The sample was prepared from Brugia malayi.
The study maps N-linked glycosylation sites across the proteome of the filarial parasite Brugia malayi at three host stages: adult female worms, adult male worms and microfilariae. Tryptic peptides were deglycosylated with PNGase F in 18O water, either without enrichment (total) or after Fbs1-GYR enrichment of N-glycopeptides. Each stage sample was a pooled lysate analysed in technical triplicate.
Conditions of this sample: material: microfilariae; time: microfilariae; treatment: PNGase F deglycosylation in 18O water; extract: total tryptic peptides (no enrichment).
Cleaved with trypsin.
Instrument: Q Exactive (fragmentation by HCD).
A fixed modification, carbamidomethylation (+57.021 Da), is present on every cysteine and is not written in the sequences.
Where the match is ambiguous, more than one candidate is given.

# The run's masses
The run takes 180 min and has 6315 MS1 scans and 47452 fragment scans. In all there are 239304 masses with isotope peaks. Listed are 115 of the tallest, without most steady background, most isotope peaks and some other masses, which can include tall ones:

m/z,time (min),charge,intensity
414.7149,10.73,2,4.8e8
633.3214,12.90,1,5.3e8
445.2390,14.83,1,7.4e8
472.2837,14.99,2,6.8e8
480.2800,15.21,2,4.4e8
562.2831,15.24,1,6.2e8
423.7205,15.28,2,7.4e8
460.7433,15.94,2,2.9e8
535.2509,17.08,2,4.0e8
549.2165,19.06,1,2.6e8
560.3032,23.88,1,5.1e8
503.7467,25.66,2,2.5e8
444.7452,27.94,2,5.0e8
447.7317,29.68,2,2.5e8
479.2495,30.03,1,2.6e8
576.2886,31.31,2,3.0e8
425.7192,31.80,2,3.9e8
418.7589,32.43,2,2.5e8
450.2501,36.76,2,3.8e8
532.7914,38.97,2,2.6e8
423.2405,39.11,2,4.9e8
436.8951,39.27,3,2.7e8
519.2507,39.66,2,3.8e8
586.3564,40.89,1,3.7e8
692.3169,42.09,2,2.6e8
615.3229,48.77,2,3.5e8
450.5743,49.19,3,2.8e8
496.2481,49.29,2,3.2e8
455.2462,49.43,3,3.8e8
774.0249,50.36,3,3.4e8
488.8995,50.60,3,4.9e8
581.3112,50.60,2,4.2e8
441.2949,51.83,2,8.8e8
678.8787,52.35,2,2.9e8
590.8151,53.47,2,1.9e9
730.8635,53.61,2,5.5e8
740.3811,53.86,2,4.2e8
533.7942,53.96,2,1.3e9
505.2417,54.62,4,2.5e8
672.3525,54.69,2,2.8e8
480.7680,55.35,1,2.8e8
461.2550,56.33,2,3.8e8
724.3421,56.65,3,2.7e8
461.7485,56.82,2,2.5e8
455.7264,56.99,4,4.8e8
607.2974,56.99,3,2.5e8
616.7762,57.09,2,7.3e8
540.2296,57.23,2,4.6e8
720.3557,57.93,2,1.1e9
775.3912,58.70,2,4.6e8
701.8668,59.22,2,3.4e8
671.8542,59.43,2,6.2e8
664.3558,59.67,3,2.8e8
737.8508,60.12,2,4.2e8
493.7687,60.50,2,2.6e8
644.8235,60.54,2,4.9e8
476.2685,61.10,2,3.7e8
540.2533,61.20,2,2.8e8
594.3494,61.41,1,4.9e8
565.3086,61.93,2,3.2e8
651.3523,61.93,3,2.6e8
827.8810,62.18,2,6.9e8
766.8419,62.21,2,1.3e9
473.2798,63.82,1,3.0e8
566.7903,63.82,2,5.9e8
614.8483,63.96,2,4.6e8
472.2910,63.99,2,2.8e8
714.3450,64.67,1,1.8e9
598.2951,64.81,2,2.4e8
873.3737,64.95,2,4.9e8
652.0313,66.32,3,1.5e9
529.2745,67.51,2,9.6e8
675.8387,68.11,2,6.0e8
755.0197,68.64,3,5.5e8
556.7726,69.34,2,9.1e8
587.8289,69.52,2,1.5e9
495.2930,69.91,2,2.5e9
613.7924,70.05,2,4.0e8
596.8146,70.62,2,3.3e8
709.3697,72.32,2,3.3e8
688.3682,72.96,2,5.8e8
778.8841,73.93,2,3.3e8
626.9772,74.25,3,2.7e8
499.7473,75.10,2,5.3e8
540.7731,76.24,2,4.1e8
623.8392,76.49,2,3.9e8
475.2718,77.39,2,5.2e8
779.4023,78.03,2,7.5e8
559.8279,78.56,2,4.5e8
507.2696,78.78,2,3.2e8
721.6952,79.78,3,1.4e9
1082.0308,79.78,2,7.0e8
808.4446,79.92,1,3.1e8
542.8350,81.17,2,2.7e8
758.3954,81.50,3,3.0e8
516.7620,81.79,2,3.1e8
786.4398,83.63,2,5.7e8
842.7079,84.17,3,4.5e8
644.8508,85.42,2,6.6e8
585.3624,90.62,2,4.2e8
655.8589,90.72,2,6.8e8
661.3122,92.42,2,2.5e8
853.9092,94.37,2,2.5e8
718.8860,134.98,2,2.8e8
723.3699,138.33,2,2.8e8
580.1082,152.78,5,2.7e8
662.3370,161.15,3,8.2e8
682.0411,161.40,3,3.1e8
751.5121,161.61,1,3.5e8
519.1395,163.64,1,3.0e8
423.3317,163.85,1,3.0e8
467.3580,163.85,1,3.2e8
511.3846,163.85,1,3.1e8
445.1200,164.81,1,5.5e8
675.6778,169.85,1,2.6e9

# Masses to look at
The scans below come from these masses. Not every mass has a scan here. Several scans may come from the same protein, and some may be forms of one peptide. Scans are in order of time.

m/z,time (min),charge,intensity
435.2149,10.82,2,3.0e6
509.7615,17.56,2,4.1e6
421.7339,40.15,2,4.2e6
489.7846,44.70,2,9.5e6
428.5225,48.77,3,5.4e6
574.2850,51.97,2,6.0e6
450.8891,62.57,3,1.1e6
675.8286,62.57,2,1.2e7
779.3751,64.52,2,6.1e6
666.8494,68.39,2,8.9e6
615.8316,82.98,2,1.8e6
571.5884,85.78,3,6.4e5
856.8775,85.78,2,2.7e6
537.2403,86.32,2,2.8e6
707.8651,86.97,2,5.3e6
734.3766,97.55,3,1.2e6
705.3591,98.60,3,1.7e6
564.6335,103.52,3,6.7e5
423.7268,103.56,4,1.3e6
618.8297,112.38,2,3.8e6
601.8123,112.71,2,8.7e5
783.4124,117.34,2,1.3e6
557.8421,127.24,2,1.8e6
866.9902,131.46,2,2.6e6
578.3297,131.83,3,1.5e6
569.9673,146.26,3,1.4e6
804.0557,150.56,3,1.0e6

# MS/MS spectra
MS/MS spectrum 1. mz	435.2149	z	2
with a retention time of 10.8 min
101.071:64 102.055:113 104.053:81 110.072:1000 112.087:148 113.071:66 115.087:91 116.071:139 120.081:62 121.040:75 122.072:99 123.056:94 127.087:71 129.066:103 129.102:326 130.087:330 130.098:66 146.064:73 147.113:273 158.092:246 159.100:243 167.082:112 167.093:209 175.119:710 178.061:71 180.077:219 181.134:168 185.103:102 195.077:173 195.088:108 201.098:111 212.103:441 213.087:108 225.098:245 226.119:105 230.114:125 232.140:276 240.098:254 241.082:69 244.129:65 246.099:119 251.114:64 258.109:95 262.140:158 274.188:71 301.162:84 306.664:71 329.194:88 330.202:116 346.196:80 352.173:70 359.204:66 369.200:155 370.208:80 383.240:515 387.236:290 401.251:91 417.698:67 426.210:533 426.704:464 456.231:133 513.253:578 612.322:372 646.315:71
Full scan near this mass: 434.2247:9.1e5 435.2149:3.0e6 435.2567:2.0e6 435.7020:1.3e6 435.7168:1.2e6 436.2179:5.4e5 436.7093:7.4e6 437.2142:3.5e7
Fragment annotation:
| m/z | ion |
|---|---|
| 175.12 | y1 |
| 232.14 | y2 |
| 369.20 | y3 |
| 456.23 | y4 |
| 513.25 | y5 |
| 612.32 | y6 |
| 306.66 | y6(2+) |
| 258.11 | b2 |
| 158.09 | y1-17 |
| 352.17 | y3-17 |
| 240.10 | b2-18 |
| 241.08 | b2-17 |
| 101.07 | a1 |
| 230.11 | a2 |
| 426.21 | parent-18(2+) |
| 426.70 | parent-17(2+) |
| 167.09 | int HG-28 |
| 195.09 | int HG |
| 225.10 | int SH |
| 226.12 | int VGS-18 |
| 244.13 | int VGS |
| 102.06 | immonium E |
| 110.07 | immonium H |
| 112.09 | immonium R-17 |
Sequence: QEVGSHGR [0.99]
Source protein: serine--tRNA ligase (bma-sars-1, A0A0K0J7L3)

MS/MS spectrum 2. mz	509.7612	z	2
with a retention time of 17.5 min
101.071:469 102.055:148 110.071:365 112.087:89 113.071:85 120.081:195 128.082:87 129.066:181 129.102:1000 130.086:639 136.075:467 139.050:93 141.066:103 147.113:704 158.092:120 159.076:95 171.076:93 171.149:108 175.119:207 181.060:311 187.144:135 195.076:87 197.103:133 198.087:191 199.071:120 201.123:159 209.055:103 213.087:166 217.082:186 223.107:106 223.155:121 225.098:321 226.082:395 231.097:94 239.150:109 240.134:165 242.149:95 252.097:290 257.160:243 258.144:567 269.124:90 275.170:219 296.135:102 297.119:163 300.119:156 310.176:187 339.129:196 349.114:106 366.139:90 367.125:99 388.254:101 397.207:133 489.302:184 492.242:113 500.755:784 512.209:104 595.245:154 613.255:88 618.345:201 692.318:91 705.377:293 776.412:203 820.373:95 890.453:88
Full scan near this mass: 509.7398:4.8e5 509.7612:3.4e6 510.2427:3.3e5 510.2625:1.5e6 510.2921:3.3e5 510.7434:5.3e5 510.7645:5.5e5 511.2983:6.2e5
Fragment annotation:
| m/z | ion |
|---|---|
| 147.11 | y1 |
| 275.17 | y2 |
| 388.25 | y3 |
| 489.30 | y4 |
| 618.35 | y5 |
| 705.38 | y6 |
| 776.41 | y7 |
| 890.45 | y8 |
| 129.10 | y1-18 |
| 130.09 | y1-17 |
| 257.16 | y2-18 |
| 258.14 | y2-17 |
| 225.10 | b2-18 |
| 226.08 | b2-17 |
| 296.14 | b3-18 |
| 297.12 | b3-17 |
| 512.21 | b5-18 |
| 613.26 | b6-18 |
| 101.07 | a1 |
| 500.76 | parent-18(2+) |
| 141.07 | int AS-18 |
| 159.08 | int AS |
| 199.07 | int SE-18 |
| 213.09 | int ET-18 |
| 217.08 | int SE |
| 231.10 | int ET |
| 242.15 | int IQ |
| 102.06 | immonium E |
Sequence: QNASETIQK [0.99]
Source protein: BMA-UBXN-6 (Bma-ubxn-6, A0A0H5SCP3)

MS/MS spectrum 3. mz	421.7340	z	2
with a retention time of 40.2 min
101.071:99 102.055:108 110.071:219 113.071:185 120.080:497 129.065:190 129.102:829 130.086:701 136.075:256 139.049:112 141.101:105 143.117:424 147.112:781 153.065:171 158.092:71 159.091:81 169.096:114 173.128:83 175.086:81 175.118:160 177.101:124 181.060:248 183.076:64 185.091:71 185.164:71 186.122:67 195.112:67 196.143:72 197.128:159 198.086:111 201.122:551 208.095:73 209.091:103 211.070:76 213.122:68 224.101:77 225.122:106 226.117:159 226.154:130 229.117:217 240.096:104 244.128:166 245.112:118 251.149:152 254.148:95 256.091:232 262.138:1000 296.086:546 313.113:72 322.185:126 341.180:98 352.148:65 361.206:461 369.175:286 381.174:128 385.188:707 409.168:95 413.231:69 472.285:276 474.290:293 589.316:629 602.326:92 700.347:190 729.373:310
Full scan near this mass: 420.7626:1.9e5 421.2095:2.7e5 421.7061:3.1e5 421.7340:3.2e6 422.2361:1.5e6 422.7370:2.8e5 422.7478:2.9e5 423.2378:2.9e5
Fragment annotation:
| m/z | ion |
|---|---|
| 147.11 | y1 |
| 262.14 | y2 |
| 472.29 | y4 |
| 129.10 | y1-18 |
| 130.09 | y1-17 |
| 244.13 | y2-18 |
| 245.11 | y2-17 |
| 341.18 | y3-18 |
| 240.10 | b2-18 |
| 101.07 | a1 |
| 102.06 | immonium E |
Sequence: QELLPDK [0.50]; alternatively other [0.50]
Source protein: TROVE domain-containing protein (Bma-rop-1, A0A4E9EVX1), if the peptide is right

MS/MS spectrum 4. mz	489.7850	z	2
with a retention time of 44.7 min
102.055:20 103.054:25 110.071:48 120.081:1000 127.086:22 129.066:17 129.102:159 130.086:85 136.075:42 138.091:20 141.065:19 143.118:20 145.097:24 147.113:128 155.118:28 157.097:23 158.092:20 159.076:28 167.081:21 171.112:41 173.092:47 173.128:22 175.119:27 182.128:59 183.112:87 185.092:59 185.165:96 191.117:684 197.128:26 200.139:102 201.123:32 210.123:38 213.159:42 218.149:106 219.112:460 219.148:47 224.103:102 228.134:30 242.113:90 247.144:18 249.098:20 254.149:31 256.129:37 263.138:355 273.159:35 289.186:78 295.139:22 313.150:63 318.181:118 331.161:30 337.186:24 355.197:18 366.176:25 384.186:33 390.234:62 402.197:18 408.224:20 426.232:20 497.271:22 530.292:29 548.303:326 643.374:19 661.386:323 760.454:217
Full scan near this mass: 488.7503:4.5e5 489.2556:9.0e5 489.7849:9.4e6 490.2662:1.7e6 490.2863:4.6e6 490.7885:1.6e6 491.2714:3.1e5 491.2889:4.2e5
Fragment annotation:
| m/z | ion |
|---|---|
| 147.11 | y1 |
| 218.15 | y2 |
| 289.19 | y3 |
| 390.23 | y4 |
| 548.30 | y6 |
| 661.39 | y7 |
| 760.45 | y8 |
| 219.11 | b2 |
| 318.18 | b3 |
| 129.10 | y1-18 |
| 130.09 | y1-17 |
| 200.14 | y2-18 |
| 201.12 | y2-17 |
| 530.29 | y6-18 |
| 643.37 | y7-18 |
| 191.12 | a2 |
| 141.07 | int GT-18 |
| 143.12 | int LG-28 |
| 145.10 | int TA-28 |
| 159.08 | int GT |
| 171.11 | int LG |
| 173.09 | int TA |
| 185.17 | int VL-28 |
| 213.16 | int VL |
| 219.15 | int FV-28 |
| 247.14 | int FV |
| 331.16 | int GTTA |
| 120.08 | immonium F |
Sequence: AFVLGTTAAK [0.99]
Source protein: Succinate dehydrogenase [ubiquinone] cytochrome b small subunit (bma-sdhd-1, A0A0I9N5R9)

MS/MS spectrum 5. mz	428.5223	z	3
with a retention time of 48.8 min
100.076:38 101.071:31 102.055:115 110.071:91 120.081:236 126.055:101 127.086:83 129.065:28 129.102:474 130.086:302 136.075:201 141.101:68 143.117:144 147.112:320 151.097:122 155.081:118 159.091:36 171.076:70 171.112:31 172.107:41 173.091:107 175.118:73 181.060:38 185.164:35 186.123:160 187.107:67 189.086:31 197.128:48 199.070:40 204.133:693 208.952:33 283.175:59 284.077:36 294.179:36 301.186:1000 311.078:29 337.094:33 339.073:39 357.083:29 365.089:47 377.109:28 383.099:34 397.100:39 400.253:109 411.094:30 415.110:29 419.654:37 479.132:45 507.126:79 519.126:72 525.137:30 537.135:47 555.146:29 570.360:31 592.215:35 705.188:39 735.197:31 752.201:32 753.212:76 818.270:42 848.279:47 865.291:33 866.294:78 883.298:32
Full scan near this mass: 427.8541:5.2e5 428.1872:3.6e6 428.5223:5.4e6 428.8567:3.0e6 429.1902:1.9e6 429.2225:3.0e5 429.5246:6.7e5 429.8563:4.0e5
Fragment annotation: none made
Sequence: no peptide assigned

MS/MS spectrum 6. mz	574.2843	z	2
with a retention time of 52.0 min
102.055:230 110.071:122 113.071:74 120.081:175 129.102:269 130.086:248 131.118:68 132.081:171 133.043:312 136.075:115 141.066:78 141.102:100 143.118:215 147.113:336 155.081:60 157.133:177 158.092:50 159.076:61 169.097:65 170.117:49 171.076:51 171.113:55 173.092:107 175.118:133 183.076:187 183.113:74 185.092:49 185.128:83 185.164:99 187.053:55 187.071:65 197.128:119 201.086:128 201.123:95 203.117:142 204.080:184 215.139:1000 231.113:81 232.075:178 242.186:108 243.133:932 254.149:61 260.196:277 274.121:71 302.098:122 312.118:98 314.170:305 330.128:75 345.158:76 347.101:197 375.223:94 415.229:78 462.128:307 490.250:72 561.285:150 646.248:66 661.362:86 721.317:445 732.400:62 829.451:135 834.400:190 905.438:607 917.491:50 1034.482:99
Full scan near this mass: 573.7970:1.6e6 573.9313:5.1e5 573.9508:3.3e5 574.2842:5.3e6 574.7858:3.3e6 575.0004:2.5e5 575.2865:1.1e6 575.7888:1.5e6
Fragment annotation:
| m/z | ion |
|---|---|
| 147.11 | y1 |
| 260.20 | y2 |
| 375.22 | y3 |
| 490.25 | y4 |
| 561.29 | y5 |
| 721.32 | y6 |
| 834.40 | y7 |
| 905.44 | y8 |
| 1034.48 | y9 |
| 243.13 | b2 |
| 314.17 | b3 |
| 129.10 | y1-18 |
| 130.09 | y1-17 |
| 242.19 | y2-18 |
| 215.14 | a2 |
| 157.13 | int AL-28 |
| 159.08 | int AD-28 |
| 173.09 | int EA-28 |
| 183.08 | int EA-18 |
| 185.13 | int AL |
| 187.07 | int AD |
| 201.09 | int EA |
| 204.08 | int CA-28 |
| 232.08 | int CA |
| 274.12 | int LC |
| 302.10 | int ADD |
| 345.16 | int ALC |
| 347.10 | int CAD |
| 462.13 | int CADD |
| 102.06 | immonium E |
| 133.04 | immonium C(cam) |
Sequence: LEALCADDIK [0.99]
Source protein: serine--tRNA ligase (bma-sars-1, A0A0K0J7L3)

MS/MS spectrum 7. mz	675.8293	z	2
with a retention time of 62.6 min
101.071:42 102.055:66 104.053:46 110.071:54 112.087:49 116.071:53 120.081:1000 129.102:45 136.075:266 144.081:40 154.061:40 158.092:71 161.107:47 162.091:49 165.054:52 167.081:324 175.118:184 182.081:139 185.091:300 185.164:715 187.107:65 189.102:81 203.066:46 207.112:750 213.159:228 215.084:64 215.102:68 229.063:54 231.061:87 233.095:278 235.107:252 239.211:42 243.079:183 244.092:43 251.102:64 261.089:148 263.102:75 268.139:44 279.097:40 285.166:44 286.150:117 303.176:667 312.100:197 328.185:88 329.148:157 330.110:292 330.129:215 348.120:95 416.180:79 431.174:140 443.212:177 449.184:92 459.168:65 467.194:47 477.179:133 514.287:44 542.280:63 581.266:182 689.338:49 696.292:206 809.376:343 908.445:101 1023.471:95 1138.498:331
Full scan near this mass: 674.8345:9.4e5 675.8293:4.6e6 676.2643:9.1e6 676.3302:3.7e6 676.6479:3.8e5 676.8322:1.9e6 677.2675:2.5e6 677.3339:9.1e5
Fragment annotation:
| m/z | ion |
|---|---|
| 175.12 | y1 |
| 303.18 | y2 |
| 581.27 | y4 |
| 696.29 | y5 |
| 809.38 | y6 |
| 908.45 | y7 |
| 1023.47 | y8 |
| 1138.50 | y9 |
| 213.16 | b2 |
| 328.19 | b3 |
| 443.21 | b4 |
| 542.28 | b5 |
| 158.09 | y1-17 |
| 285.17 | y2-18 |
| 286.15 | y2-17 |
| 185.16 | a2 |
| 514.29 | a5 |
| 330.13 | int VDD |
| 101.07 | immonium Q |
| 112.09 | immonium R-17 |
| 136.08 | immonium Y |
Sequence: LVDDVIDYDQR [0.99]
Source protein: serine--tRNA ligase (bma-sars-1, A0A0K0J7L3)

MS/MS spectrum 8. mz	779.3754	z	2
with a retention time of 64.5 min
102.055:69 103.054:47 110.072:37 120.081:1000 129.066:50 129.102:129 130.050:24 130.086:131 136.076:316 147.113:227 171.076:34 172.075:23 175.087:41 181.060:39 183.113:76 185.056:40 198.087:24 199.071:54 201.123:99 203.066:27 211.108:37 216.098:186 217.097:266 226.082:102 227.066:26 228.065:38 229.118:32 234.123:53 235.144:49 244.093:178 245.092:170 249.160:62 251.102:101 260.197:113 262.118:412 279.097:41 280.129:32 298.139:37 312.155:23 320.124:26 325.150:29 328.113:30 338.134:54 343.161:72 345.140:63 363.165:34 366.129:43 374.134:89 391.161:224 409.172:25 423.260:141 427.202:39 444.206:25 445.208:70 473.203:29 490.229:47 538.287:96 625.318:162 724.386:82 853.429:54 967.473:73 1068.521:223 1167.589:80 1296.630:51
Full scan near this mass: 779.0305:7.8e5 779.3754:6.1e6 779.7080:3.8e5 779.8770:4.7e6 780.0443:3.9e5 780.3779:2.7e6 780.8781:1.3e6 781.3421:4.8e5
Fragment annotation: none made
Sequence: unidentified

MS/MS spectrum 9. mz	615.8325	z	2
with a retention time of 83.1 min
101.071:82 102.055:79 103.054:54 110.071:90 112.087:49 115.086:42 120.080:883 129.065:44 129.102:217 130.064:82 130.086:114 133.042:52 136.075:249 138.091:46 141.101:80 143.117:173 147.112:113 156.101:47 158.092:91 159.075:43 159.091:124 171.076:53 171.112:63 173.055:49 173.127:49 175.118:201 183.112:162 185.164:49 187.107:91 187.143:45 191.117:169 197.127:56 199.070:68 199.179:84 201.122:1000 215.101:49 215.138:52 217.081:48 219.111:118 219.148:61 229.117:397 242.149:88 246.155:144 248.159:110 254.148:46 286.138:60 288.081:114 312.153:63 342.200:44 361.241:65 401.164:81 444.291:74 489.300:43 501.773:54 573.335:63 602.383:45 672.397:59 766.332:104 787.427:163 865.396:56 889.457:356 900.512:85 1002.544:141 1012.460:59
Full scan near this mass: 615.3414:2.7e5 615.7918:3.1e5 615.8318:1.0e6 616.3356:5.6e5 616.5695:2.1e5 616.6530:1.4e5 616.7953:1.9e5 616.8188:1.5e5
Fragment annotation:
| m/z | ion |
|---|---|
| 147.11 | y1 |
| 248.16 | y2 |
| 361.24 | y3 |
| 489.30 | y4 |
| 602.38 | y5 |
| 889.46 | y8 |
| 1002.54 | y9 |
| 501.77 | y9(2+) |
| 229.12 | b2 |
| 342.20 | b3 |
| 129.10 | y1-18 |
| 130.09 | y1-17 |
| 201.12 | a2 |
| 286.14 | int LGD |
| 288.08 | int GDD |
| 401.16 | int LGDD |
| 101.07 | immonium Q |
Sequence: DLLGDDLQLTK [0.99]
Source protein: BMA-UBXN-6 (Bma-ubxn-6, A0A0H5SCP3)

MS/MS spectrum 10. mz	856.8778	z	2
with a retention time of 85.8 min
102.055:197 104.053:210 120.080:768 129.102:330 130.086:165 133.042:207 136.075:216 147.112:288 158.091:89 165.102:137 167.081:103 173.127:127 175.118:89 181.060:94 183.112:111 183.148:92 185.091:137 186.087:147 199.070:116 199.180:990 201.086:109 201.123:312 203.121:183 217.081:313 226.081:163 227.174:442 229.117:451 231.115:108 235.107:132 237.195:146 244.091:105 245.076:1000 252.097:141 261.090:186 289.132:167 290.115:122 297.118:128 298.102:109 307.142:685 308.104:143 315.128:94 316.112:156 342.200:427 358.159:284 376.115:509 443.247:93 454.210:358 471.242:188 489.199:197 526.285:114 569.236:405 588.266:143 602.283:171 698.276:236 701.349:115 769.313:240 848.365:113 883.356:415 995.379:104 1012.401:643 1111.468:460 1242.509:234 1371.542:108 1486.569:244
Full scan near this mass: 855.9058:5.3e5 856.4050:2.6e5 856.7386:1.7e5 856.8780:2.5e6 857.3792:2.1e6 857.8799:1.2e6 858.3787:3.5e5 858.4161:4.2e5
Fragment annotation:
| m/z | ion |
|---|---|
| 147.11 | y1 |
| 307.14 | y2 |
| 454.21 | y3 |
| 569.24 | y4 |
| 698.28 | y5 |
| 769.31 | y6 |
| 883.36 | y7 |
| 1012.40 | y8 |
| 1111.47 | y9 |
| 1242.51 | y10 |
| 1371.54 | y11 |
| 1486.57 | y12 |
| 227.17 | b2 |
| 342.20 | b3 |
| 471.24 | b4 |
| 602.28 | b5 |
| 701.35 | b6 |
| 129.10 | y1-18 |
| 130.09 | y1-17 |
| 289.13 | y2-18 |
| 290.12 | y2-17 |
| 995.38 | y8-17 |
| 199.18 | a2 |
| 443.25 | a4 |
| 848.37 | parent-17(2+) |
| 158.09 | int NA-28 |
| 186.09 | int NA |
| 201.09 | int AE |
| 201.12 | int LD-28 |
| 203.12 | int MV-28 |
| 217.08 | int DE-28 |
| 226.08 | int EN-18 |
| 229.12 | int LD |
| 231.12 | int MV |
| 244.09 | int EN |
| 245.08 | int DE |
| 261.09 | int EM |
| 297.12 | int ENA-18 |
| 298.10 | int AED-18 |
| 308.10 | int FC |
| 315.13 | int ENA |
| 316.11 | int AED |
| 358.16 | int LDE |
| 376.12 | int DEM |
| 489.20 | int LDEM |
| 102.06 | immonium E |
| 104.05 | immonium M |
| 120.08 | immonium F |
| 133.04 | immonium C(cam) |
Sequence: ILDEMVENAEDFCK [0.99]
Source protein: serine--tRNA ligase (bma-sars-1, A0A0K0J7L3)

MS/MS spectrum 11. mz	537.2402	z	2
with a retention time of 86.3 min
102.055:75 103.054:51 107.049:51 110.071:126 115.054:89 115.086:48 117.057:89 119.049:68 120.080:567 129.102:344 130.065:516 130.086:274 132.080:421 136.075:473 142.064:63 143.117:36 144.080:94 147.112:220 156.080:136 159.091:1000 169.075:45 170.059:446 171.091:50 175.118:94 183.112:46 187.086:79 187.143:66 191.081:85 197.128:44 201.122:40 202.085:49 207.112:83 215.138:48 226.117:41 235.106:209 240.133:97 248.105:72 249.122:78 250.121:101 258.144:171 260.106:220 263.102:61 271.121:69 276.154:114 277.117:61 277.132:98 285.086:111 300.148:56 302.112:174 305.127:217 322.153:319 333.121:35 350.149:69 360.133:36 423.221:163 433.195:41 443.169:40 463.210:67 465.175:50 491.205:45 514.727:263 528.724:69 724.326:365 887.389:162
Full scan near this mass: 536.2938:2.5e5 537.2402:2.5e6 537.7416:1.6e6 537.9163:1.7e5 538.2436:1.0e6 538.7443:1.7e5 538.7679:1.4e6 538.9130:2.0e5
Fragment annotation:
| m/z | ion |
|---|---|
| 147.11 | y1 |
| 276.15 | y2 |
| 423.22 | y3 |
| 724.33 | y5 |
| 887.39 | y6 |
| 350.15 | b2 |
| 129.10 | y1-18 |
| 130.09 | y1-17 |
| 258.14 | y2-18 |
| 322.15 | a2 |
| 528.72 | parent-17(2+) |
| 235.11 | int DF-28 |
| 249.12 | int FE-28 |
| 263.10 | int DF |
| 277.12 | int FE |
| 302.11 | int WD |
| 465.18 | int YWD |
| 102.06 | immonium E |
| 120.08 | immonium F |
| 136.08 | immonium Y |
| 159.09 | immonium W |
Sequence: WYWDFEK [0.99]
Source protein: BMA-MLT-11, isoform d (Bma-mlt-11, A0A1I9FZI9)

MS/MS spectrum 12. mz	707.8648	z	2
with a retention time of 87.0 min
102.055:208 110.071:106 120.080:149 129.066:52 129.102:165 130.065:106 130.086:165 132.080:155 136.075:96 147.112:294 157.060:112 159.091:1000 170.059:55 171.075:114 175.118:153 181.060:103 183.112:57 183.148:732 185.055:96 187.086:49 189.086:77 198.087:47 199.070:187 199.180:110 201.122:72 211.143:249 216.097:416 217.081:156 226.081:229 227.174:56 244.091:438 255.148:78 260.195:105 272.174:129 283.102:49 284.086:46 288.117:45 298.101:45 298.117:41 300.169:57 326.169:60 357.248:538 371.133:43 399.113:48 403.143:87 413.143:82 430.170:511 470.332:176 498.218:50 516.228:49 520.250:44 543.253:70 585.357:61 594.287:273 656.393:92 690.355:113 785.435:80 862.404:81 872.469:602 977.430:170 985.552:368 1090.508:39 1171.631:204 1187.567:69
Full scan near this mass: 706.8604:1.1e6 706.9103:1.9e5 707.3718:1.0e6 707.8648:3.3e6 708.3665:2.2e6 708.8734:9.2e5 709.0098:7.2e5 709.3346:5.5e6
Fragment annotation:
| m/z | ion |
|---|---|
| 147.11 | y1 |
| 260.20 | y2 |
| 357.25 | y3 |
| 470.33 | y4 |
| 585.36 | y5 |
| 656.39 | y6 |
| 785.44 | y7 |
| 872.47 | y8 |
| 985.55 | y9 |
| 1171.63 | y10 |
| 244.09 | b2 |
| 430.17 | b3 |
| 543.25 | b4 |
| 129.10 | y1-18 |
| 130.09 | y1-17 |
| 226.08 | b2-18 |
| 413.14 | b3-17 |
| 216.10 | a2 |
| 183.11 | int IS-18 |
| 183.15 | int LP-28 |
| 189.09 | int SE-28 |
| 199.07 | int SE-18 |
| 201.12 | int IS |
| 211.14 | int LP |
| 217.08 | int SE |
| 272.17 | int WI-28 |
| 288.12 | int SEA |
| 300.17 | int WI |
| 326.17 | int DLP |
| 403.14 | int SEAD |
| 102.06 | immonium E |
| 159.09 | immonium W |
Sequence: NEWISEADLPIK [0.99]
Source protein: serine--tRNA ligase (bma-sars-1, A0A0K0J7L3)

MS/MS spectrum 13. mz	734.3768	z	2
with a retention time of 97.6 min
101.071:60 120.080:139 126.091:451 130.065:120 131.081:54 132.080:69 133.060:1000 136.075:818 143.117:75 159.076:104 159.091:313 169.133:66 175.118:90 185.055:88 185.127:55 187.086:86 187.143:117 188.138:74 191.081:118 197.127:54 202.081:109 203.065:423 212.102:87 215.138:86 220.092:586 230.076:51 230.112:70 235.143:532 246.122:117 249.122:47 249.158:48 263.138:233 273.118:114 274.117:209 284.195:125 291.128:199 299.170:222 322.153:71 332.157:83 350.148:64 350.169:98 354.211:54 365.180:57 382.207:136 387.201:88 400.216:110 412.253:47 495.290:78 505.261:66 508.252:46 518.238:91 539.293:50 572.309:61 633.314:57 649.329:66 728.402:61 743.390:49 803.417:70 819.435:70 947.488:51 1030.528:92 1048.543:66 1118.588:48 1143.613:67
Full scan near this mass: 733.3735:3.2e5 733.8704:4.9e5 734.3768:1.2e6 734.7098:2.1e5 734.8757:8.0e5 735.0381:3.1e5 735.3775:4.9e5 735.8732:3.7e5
Fragment annotation: none made
Sequence: unknown

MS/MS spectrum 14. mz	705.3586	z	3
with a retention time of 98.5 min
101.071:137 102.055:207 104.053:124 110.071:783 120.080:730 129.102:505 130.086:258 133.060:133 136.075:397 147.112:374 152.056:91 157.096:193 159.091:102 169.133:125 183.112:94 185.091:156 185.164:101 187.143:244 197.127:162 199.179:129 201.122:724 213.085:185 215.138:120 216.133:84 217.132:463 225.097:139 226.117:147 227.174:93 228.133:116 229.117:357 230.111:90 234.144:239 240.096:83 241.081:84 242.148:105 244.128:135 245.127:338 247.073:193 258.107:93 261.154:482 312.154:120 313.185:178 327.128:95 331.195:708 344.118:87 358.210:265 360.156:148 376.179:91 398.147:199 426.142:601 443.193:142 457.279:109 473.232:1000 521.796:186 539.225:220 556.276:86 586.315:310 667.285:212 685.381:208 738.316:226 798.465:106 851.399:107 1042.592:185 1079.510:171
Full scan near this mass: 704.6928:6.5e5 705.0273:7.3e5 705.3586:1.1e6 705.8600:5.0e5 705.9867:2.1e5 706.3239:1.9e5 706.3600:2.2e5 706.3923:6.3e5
Fragment annotation:
| m/z | ion |
|---|---|
| 147.11 | y1 |
| 261.15 | y2 |
| 376.18 | y3 |
| 473.23 | y4 |
| 586.32 | y5 |
| 685.38 | y6 |
| 798.47 | y7 |
| 1042.59 | y9 |
| 521.80 | y9(2+) |
| 229.12 | b2 |
| 129.10 | y1-18 |
| 130.09 | y1-17 |
| 244.13 | y2-17 |
| 201.12 | a2 |
| 327.13 | int PDN |
| 344.12 | int NND |
| 358.21 | int PFL |
| 457.28 | int PFLV |
| 101.07 | immonium Q |
| 102.06 | immonium E |
| 120.08 | immonium F |
Sequence: DLINNDQQEPFLVIPDNK as its M+2 isotope [0.85]; alternatively other [0.15]
Source protein: BMA-UBXN-6 (Bma-ubxn-6, A0A0H5SCP3)

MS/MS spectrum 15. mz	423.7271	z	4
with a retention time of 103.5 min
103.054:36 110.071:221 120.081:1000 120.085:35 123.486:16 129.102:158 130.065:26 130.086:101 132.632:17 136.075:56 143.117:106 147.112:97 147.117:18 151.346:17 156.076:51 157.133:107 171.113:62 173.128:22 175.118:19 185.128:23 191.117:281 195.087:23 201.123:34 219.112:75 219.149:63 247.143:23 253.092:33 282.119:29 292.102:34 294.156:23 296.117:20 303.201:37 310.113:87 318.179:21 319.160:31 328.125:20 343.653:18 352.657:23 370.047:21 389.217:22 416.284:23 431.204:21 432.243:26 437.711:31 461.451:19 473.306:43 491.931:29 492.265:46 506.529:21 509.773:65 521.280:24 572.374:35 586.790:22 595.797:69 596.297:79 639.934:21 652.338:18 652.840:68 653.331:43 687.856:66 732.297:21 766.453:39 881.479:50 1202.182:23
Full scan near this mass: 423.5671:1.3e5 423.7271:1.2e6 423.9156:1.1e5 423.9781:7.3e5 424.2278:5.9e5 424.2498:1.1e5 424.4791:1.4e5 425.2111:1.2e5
Fragment annotation:
| m/z | ion |
|---|---|
| 147.11 | y1 |
| 303.20 | y3 |
| 416.28 | y4 |
| 473.31 | y5 |
| 572.37 | y6 |
| 766.45 | y8 |
| 881.48 | y9 |
| 509.77 | y10(2+) |
| 595.80 | y12(2+) |
| 652.34 | y13(2+) |
| 687.86 | y14(2+) |
| 491.93 | y15(3+) |
| 219.11 | b2 |
| 318.18 | b3 |
| 389.22 | b4 |
| 129.10 | y1-18 |
| 130.09 | y1-17 |
| 586.79 | y12-18(2+) |
| 191.12 | a2 |
| 143.12 | int VA-28 |
| 157.13 | int AI-28 |
| 171.11 | int VA |
| 185.13 | int AI |
| 195.09 | int GH |
| 219.15 | int FV-28 |
| 247.14 | int FV |
| 253.09 | int DH |
| 294.16 | int GHV |
| 310.11 | int GDH |
| 110.07 | immonium H |
| 120.08 | immonium F |
| 492.27 | y15(3+) iso1 |
| 596.30 | y12(2+) iso1 |
Sequence: AFVAIGDHN[Deamidated]GHVGLGVK [0.99]
Source protein: Small ribosomal subunit protein uS5 (bma-rps-2, A0A0J9Y3C2)

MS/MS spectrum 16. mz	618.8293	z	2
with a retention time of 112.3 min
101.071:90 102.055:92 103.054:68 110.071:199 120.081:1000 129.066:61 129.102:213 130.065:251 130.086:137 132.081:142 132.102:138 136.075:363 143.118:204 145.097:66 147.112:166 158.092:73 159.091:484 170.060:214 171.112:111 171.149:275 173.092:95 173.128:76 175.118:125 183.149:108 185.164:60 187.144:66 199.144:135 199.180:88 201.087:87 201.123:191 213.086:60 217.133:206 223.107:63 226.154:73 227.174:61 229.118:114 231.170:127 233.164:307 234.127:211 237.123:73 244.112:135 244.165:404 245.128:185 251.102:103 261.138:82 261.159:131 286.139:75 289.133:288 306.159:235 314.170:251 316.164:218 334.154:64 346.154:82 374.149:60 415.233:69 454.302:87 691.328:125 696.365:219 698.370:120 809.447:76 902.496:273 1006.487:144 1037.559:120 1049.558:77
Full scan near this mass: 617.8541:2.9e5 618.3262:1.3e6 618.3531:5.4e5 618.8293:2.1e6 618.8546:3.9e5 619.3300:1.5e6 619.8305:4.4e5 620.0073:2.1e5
Fragment annotation:
| m/z | ion |
|---|---|
| 147.11 | y1 |
| 244.17 | y2 |
| 454.30 | y4 |
| 902.50 | y8 |
| 1049.56 | y9 |
| 334.15 | b2 |
| 129.10 | y1-18 |
| 130.09 | y1-17 |
| 226.15 | y2-18 |
| 306.16 | a2 |
| 286.14 | int GID |
| 120.08 | immonium F |
| 136.08 | immonium Y |
| 159.09 | immonium W |
Sequence: WFGIDYPLPK as its M+1 isotope [0.85]; alternatively other [0.15]
Source protein: Aminopeptidase (bma-pam-1, A0A0H5S2I9)

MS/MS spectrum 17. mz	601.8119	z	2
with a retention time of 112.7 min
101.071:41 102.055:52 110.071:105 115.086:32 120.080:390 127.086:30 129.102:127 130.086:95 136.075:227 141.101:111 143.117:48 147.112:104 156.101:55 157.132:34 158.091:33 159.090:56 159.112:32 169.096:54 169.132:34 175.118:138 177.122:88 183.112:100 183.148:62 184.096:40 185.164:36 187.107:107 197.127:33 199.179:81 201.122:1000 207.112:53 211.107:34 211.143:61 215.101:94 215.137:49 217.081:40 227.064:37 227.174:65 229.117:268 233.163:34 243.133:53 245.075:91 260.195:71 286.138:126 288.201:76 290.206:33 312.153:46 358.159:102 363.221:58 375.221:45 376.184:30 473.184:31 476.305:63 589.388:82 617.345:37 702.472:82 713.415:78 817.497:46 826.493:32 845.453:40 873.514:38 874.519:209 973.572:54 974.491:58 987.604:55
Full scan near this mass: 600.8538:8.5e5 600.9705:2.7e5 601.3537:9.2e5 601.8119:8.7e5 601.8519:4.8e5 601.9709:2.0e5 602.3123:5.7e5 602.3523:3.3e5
Fragment annotation:
| m/z | ion |
|---|---|
| 147.11 | y1 |
| 260.20 | y2 |
| 375.22 | y3 |
| 617.35 | y5 |
| 845.45 | y7 |
| 974.49 | y8 |
| 229.12 | b2 |
| 358.16 | b3 |
| 473.18 | b4 |
| 129.10 | y1-18 |
| 130.09 | y1-17 |
| 211.11 | b2-18 |
| 201.12 | a2 |
| 102.06 | immonium E |
Sequence: DLEDLLEDIK [0.99]
Source protein: Splicing factor Cactin (Bma-cacn-1, A0A1P6C707)

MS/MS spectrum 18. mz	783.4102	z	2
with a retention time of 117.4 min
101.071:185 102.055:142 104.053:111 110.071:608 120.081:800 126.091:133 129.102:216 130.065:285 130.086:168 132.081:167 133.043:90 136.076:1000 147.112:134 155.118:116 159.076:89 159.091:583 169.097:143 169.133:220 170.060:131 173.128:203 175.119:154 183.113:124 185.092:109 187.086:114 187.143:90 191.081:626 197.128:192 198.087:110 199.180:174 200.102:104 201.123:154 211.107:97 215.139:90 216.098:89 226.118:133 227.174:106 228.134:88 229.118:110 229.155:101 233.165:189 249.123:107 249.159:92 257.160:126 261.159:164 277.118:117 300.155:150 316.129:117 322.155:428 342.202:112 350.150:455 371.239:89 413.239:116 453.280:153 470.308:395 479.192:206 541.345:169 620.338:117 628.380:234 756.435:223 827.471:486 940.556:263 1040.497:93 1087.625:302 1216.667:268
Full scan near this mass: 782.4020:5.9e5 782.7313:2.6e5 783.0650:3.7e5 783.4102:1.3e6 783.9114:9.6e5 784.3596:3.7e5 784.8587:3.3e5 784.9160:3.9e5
Fragment annotation:
| m/z | ion |
|---|---|
| 470.31 | y4 |
| 541.35 | y5 |
| 628.38 | y6 |
| 756.44 | y7 |
| 827.47 | y8 |
| 940.56 | y9 |
| 1087.63 | y10 |
| 1216.67 | y11 |
| 350.15 | b2 |
| 479.19 | b3 |
| 257.16 | y2-17 |
| 453.28 | y4-17 |
| 322.16 | a2 |
| 159.08 | int SA |
| 169.10 | int AP |
| 169.13 | int PV-28 |
| 197.13 | int PV |
| 198.09 | int QS-18 |
| 200.10 | int AQ |
| 216.10 | int QS |
| 233.17 | int FL-28 |
| 249.12 | int EF-28 |
| 261.16 | int FL |
| 277.12 | int EF |
| 316.13 | int WE |
| 101.07 | immonium Q |
| 102.06 | immonium E |
| 120.08 | immonium F |
| 136.08 | immonium Y |
| 159.09 | immonium W |
Sequence: YWEFLAQSAPVRV [0.99]
Source protein: Small ribosomal subunit protein uS5 (bma-rps-2, A0A0J9Y3C2)

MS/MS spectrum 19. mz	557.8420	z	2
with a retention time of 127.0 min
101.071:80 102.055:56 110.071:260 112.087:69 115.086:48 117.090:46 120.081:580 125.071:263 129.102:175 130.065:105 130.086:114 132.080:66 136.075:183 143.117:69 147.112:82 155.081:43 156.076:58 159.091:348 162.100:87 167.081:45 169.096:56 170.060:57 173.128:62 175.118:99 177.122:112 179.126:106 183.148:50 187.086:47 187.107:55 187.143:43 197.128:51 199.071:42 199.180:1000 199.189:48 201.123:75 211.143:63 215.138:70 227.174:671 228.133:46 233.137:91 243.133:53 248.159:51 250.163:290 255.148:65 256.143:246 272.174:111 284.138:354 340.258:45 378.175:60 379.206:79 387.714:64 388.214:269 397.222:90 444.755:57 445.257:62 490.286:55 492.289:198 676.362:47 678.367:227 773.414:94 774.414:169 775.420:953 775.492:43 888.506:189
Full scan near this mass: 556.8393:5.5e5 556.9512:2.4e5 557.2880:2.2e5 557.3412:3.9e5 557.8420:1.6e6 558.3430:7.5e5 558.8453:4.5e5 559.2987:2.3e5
Fragment annotation: none made
Sequence: no peptide assigned

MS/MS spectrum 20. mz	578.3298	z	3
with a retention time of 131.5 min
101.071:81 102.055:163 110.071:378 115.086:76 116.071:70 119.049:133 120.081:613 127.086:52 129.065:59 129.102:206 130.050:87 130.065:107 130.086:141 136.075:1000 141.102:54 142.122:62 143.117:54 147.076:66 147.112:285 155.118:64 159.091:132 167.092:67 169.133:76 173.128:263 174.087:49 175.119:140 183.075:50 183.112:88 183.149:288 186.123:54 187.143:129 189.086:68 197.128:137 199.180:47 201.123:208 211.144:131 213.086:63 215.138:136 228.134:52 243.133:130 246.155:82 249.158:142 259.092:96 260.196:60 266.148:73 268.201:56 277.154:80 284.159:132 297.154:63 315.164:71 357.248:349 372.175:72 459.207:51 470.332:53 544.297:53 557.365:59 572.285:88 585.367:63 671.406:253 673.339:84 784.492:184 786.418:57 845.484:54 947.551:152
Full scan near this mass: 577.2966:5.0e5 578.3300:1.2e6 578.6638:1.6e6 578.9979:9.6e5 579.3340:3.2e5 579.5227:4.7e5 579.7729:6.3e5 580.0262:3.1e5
Fragment annotation:
| m/z | ion |
|---|---|
| 147.11 | y1 |
| 260.20 | y2 |
| 357.25 | y3 |
| 470.33 | y4 |
| 557.37 | y5 |
| 671.41 | y6 |
| 784.49 | y7 |
| 947.55 | y8 |
| 215.14 | b2 |
| 544.30 | b5 |
| 673.34 | b6 |
| 786.42 | b7 |
| 129.10 | y1-18 |
| 130.09 | y1-17 |
| 197.13 | b2-18 |
| 284.16 | b3-18 |
| 187.14 | a2 |
| 297.15 | int LNS-18 |
| 315.16 | int LNS |
| 372.18 | int LEE |
| 459.21 | int SLEE |
| 102.06 | immonium E |
| 136.08 | immonium Y |
Sequence: ITSLEEIYLNSLPIK [0.99]
Source protein: Small ribosomal subunit protein uS5 (bma-rps-2, A0A0J9Y3C2)

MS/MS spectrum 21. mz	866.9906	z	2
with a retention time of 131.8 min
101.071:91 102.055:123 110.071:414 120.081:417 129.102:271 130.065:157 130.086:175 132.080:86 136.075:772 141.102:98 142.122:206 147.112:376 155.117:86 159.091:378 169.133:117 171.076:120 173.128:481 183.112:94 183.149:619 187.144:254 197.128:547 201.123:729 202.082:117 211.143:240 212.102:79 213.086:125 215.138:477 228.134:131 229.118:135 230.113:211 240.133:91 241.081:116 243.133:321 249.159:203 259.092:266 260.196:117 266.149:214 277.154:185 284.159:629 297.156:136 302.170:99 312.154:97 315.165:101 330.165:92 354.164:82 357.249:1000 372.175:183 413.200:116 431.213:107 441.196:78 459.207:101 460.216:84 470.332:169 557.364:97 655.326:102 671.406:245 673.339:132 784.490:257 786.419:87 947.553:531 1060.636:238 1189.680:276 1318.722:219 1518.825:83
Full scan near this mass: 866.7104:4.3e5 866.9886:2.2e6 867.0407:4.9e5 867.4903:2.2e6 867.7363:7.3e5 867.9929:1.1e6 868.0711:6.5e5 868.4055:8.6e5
Same neutral mass as scan 20, in a different charge state and at about the same time. The peaks in common include that scan's y1, y2, y3, y4, y5, y6, y7 and y8.
Fragment annotation:
| m/z | ion |
|---|---|
| 147.11 | y1 |
| 260.20 | y2 |
| 357.25 | y3 |
| 470.33 | y4 |
| 557.36 | y5 |
| 671.41 | y6 |
| 784.49 | y7 |
| 947.55 | y8 |
| 1060.64 | y9 |
| 1189.68 | y10 |
| 1318.72 | y11 |
| 1518.83 | y13 |
| 215.14 | b2 |
| 302.17 | b3 |
| 673.34 | b6 |
| 786.42 | b7 |
| 129.10 | y1-18 |
| 130.09 | y1-17 |
| 197.13 | b2-18 |
| 284.16 | b3-18 |
| 655.33 | b6-18 |
| 187.14 | a2 |
| 173.13 | int SL-28 |
| 183.11 | int SL-18 |
| 183.15 | int LP-28 |
| 201.12 | int SL |
| 202.08 | int NS |
| 211.14 | int LP |
| 228.13 | int LN |
| 241.08 | int EE-18 |
| 243.13 | int LE |
| 249.16 | int IY-28 |
| 259.09 | int EE |
| 277.15 | int IY |
| 297.16 | int LNS-18 |
| 312.15 | int SLE-18 |
| 315.17 | int LNS |
| 330.17 | int SLE |
| 354.16 | int LEE-18 |
| 372.18 | int LEE |
| 431.21 | int TSLE |
| 459.21 | int SLEE |
| 102.06 | immonium E |
| 136.08 | immonium Y |
Sequence: ITSLEEIYLNSLPIK [0.99]
Source protein: Small ribosomal subunit protein uS5 (bma-rps-2, A0A0J9Y3C2)

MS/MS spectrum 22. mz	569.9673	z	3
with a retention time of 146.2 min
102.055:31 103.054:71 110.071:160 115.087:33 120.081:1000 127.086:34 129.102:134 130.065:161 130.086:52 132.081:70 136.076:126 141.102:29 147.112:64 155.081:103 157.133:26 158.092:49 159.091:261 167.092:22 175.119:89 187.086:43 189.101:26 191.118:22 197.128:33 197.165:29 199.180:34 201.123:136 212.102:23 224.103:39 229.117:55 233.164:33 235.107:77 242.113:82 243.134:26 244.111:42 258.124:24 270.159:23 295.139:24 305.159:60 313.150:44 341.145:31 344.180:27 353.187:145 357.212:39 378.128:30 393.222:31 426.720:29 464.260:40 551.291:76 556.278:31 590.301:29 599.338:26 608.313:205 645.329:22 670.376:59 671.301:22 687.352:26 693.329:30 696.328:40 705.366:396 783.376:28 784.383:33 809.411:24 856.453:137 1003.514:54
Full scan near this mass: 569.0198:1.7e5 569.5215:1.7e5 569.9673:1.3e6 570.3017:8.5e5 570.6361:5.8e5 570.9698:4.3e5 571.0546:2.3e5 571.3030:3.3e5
Fragment annotation:
| m/z | ion |
|---|---|
| 175.12 | y1 |
| 393.22 | y3 |
| 464.26 | y4 |
| 551.29 | y5 |
| 608.31 | y6 |
| 705.37 | y7 |
| 353.19 | y7(2+) |
| 426.72 | y8(2+) |
| 357.21 | b3 |
| 599.34 | b5 |
| 670.38 | b6 |
| 856.45 | b7 |
| 1003.51 | b8 |
| 158.09 | y1-17 |
| 305.16 | y2-17 |
| 590.30 | y6-18 |
| 687.35 | y7-18 |
| 344.18 | y7-18(2+) |
| 127.09 | int PG-28 |
| 155.08 | int PG |
| 201.12 | int LD-28 |
| 224.10 | int PGS-18 |
| 229.12 | int LD |
| 242.11 | int PGS |
| 243.13 | int LE |
| 258.12 | int AW |
| 313.15 | int PGSA |
| 102.06 | immonium E |
| 120.08 | immonium F |
| 159.09 | immonium W |
Sequence: KLDLEAWFPGSAAFR [0.99]
Source protein: serine--tRNA ligase (bma-sars-1, A0A0K0J7L3)
Probably co-isolated: NPELQNLLLDDFFK (3+, m/z 569.30): y1 147.11, b2 212.10, b3 341.15, y4 556.28, y5 671.30, b6 696.33, y6 784.38, b7 809.41

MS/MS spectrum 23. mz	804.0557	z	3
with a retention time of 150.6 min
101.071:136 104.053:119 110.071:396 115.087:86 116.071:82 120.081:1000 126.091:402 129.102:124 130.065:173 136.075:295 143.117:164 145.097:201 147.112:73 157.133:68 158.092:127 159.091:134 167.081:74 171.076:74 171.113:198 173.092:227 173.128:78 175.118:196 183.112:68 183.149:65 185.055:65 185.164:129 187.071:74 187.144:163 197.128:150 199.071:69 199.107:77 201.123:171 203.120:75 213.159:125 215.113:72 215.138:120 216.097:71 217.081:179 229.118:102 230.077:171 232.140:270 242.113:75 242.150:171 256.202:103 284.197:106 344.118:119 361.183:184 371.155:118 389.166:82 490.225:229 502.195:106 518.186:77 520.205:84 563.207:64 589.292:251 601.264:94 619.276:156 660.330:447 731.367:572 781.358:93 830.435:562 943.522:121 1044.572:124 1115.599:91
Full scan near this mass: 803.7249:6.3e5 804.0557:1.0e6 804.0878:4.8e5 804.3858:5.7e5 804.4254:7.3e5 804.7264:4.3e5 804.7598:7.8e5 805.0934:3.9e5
Fragment annotation: none made
Sequence: no reliable match
Some peaks fit a peptide that may have been co-isolated: TASEMVLADDNFATIVAAVEEGR (3+, m/z 803.73): b2 173.09, y1 175.12, y2 232.14, y3 361.18, b4 389.17, y4 490.23, b5 520.21, y5 589.29, b6 619.28, y6 660.33, y7 731.37, y8 830.44, y9 943.52, y10 1044.57, y11 1115.60

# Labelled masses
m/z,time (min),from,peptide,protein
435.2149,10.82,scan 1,QEVGSHGR,bma-sars-1
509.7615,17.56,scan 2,QNASETIQK,Bma-ubxn-6
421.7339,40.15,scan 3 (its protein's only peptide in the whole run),QELLPDK (only a guess),"Bma-rop-1, if the peptide is right (rests on one peptide)"
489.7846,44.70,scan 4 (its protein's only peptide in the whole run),AFVLGTTAAK,bma-sdhd-1 (rests on one peptide)
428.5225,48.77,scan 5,unlabelled,-
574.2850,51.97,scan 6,LEALCADDIK,bma-sars-1
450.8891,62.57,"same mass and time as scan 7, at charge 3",LVDDVIDYDQR,bma-sars-1
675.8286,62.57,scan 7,LVDDVIDYDQR,bma-sars-1
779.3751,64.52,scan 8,unlabelled,-
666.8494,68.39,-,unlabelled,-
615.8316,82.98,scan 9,DLLGDDLQLTK,Bma-ubxn-6
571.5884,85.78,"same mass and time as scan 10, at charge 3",ILDEMVENAEDFCK,bma-sars-1
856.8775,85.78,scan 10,ILDEMVENAEDFCK,bma-sars-1
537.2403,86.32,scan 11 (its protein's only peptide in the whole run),WYWDFEK,Bma-mlt-11 (rests on one peptide)
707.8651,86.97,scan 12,NEWISEADLPIK,bma-sars-1
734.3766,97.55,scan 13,unlabelled,-
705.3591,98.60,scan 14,DLINNDQQEPFLVIPDNK as its M+2 isotope,Bma-ubxn-6
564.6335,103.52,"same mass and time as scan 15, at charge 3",AFVAIGDHN[Deamidated]GHVGLGVK,bma-rps-2
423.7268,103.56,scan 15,AFVAIGDHN[Deamidated]GHVGLGVK,bma-rps-2
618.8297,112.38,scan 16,WFGIDYPLPK as its M+1 isotope,bma-pam-1
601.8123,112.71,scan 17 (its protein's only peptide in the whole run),DLEDLLEDIK,Bma-cacn-1 (rests on one peptide)
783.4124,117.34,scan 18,YWEFLAQSAPVRV,bma-rps-2
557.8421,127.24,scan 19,unlabelled,-
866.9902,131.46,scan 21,ITSLEEIYLNSLPIK,bma-rps-2
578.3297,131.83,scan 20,ITSLEEIYLNSLPIK,bma-rps-2
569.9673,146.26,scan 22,KLDLEAWFPGSAAFR,bma-sars-1
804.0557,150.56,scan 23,unlabelled,-

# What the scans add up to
- Scans 1, 6, 7, 10, 12 and 22: 6 peptides of serine--tRNA ligase (bma-sars-1, A0A0K0J7L3). These scans cover residues 32-42, 88-97, 282-293, 303-310, 340-353 and 376-390 of its 484 residues.
- Scans 2, 9 and 14: 3 peptides of BMA-UBXN-6 (Bma-ubxn-6, A0A0H5SCP3). These scans cover residues 170-180, 217-225 and 272-289 of its 488 residues.
- Scans 15, 18, 20 and 21: 3 peptides of Small ribosomal subunit protein uS5 (bma-rps-2, A0A0J9Y3C2). These scans cover residues 65-79, 115-131 and 258-270 of its 270 residues.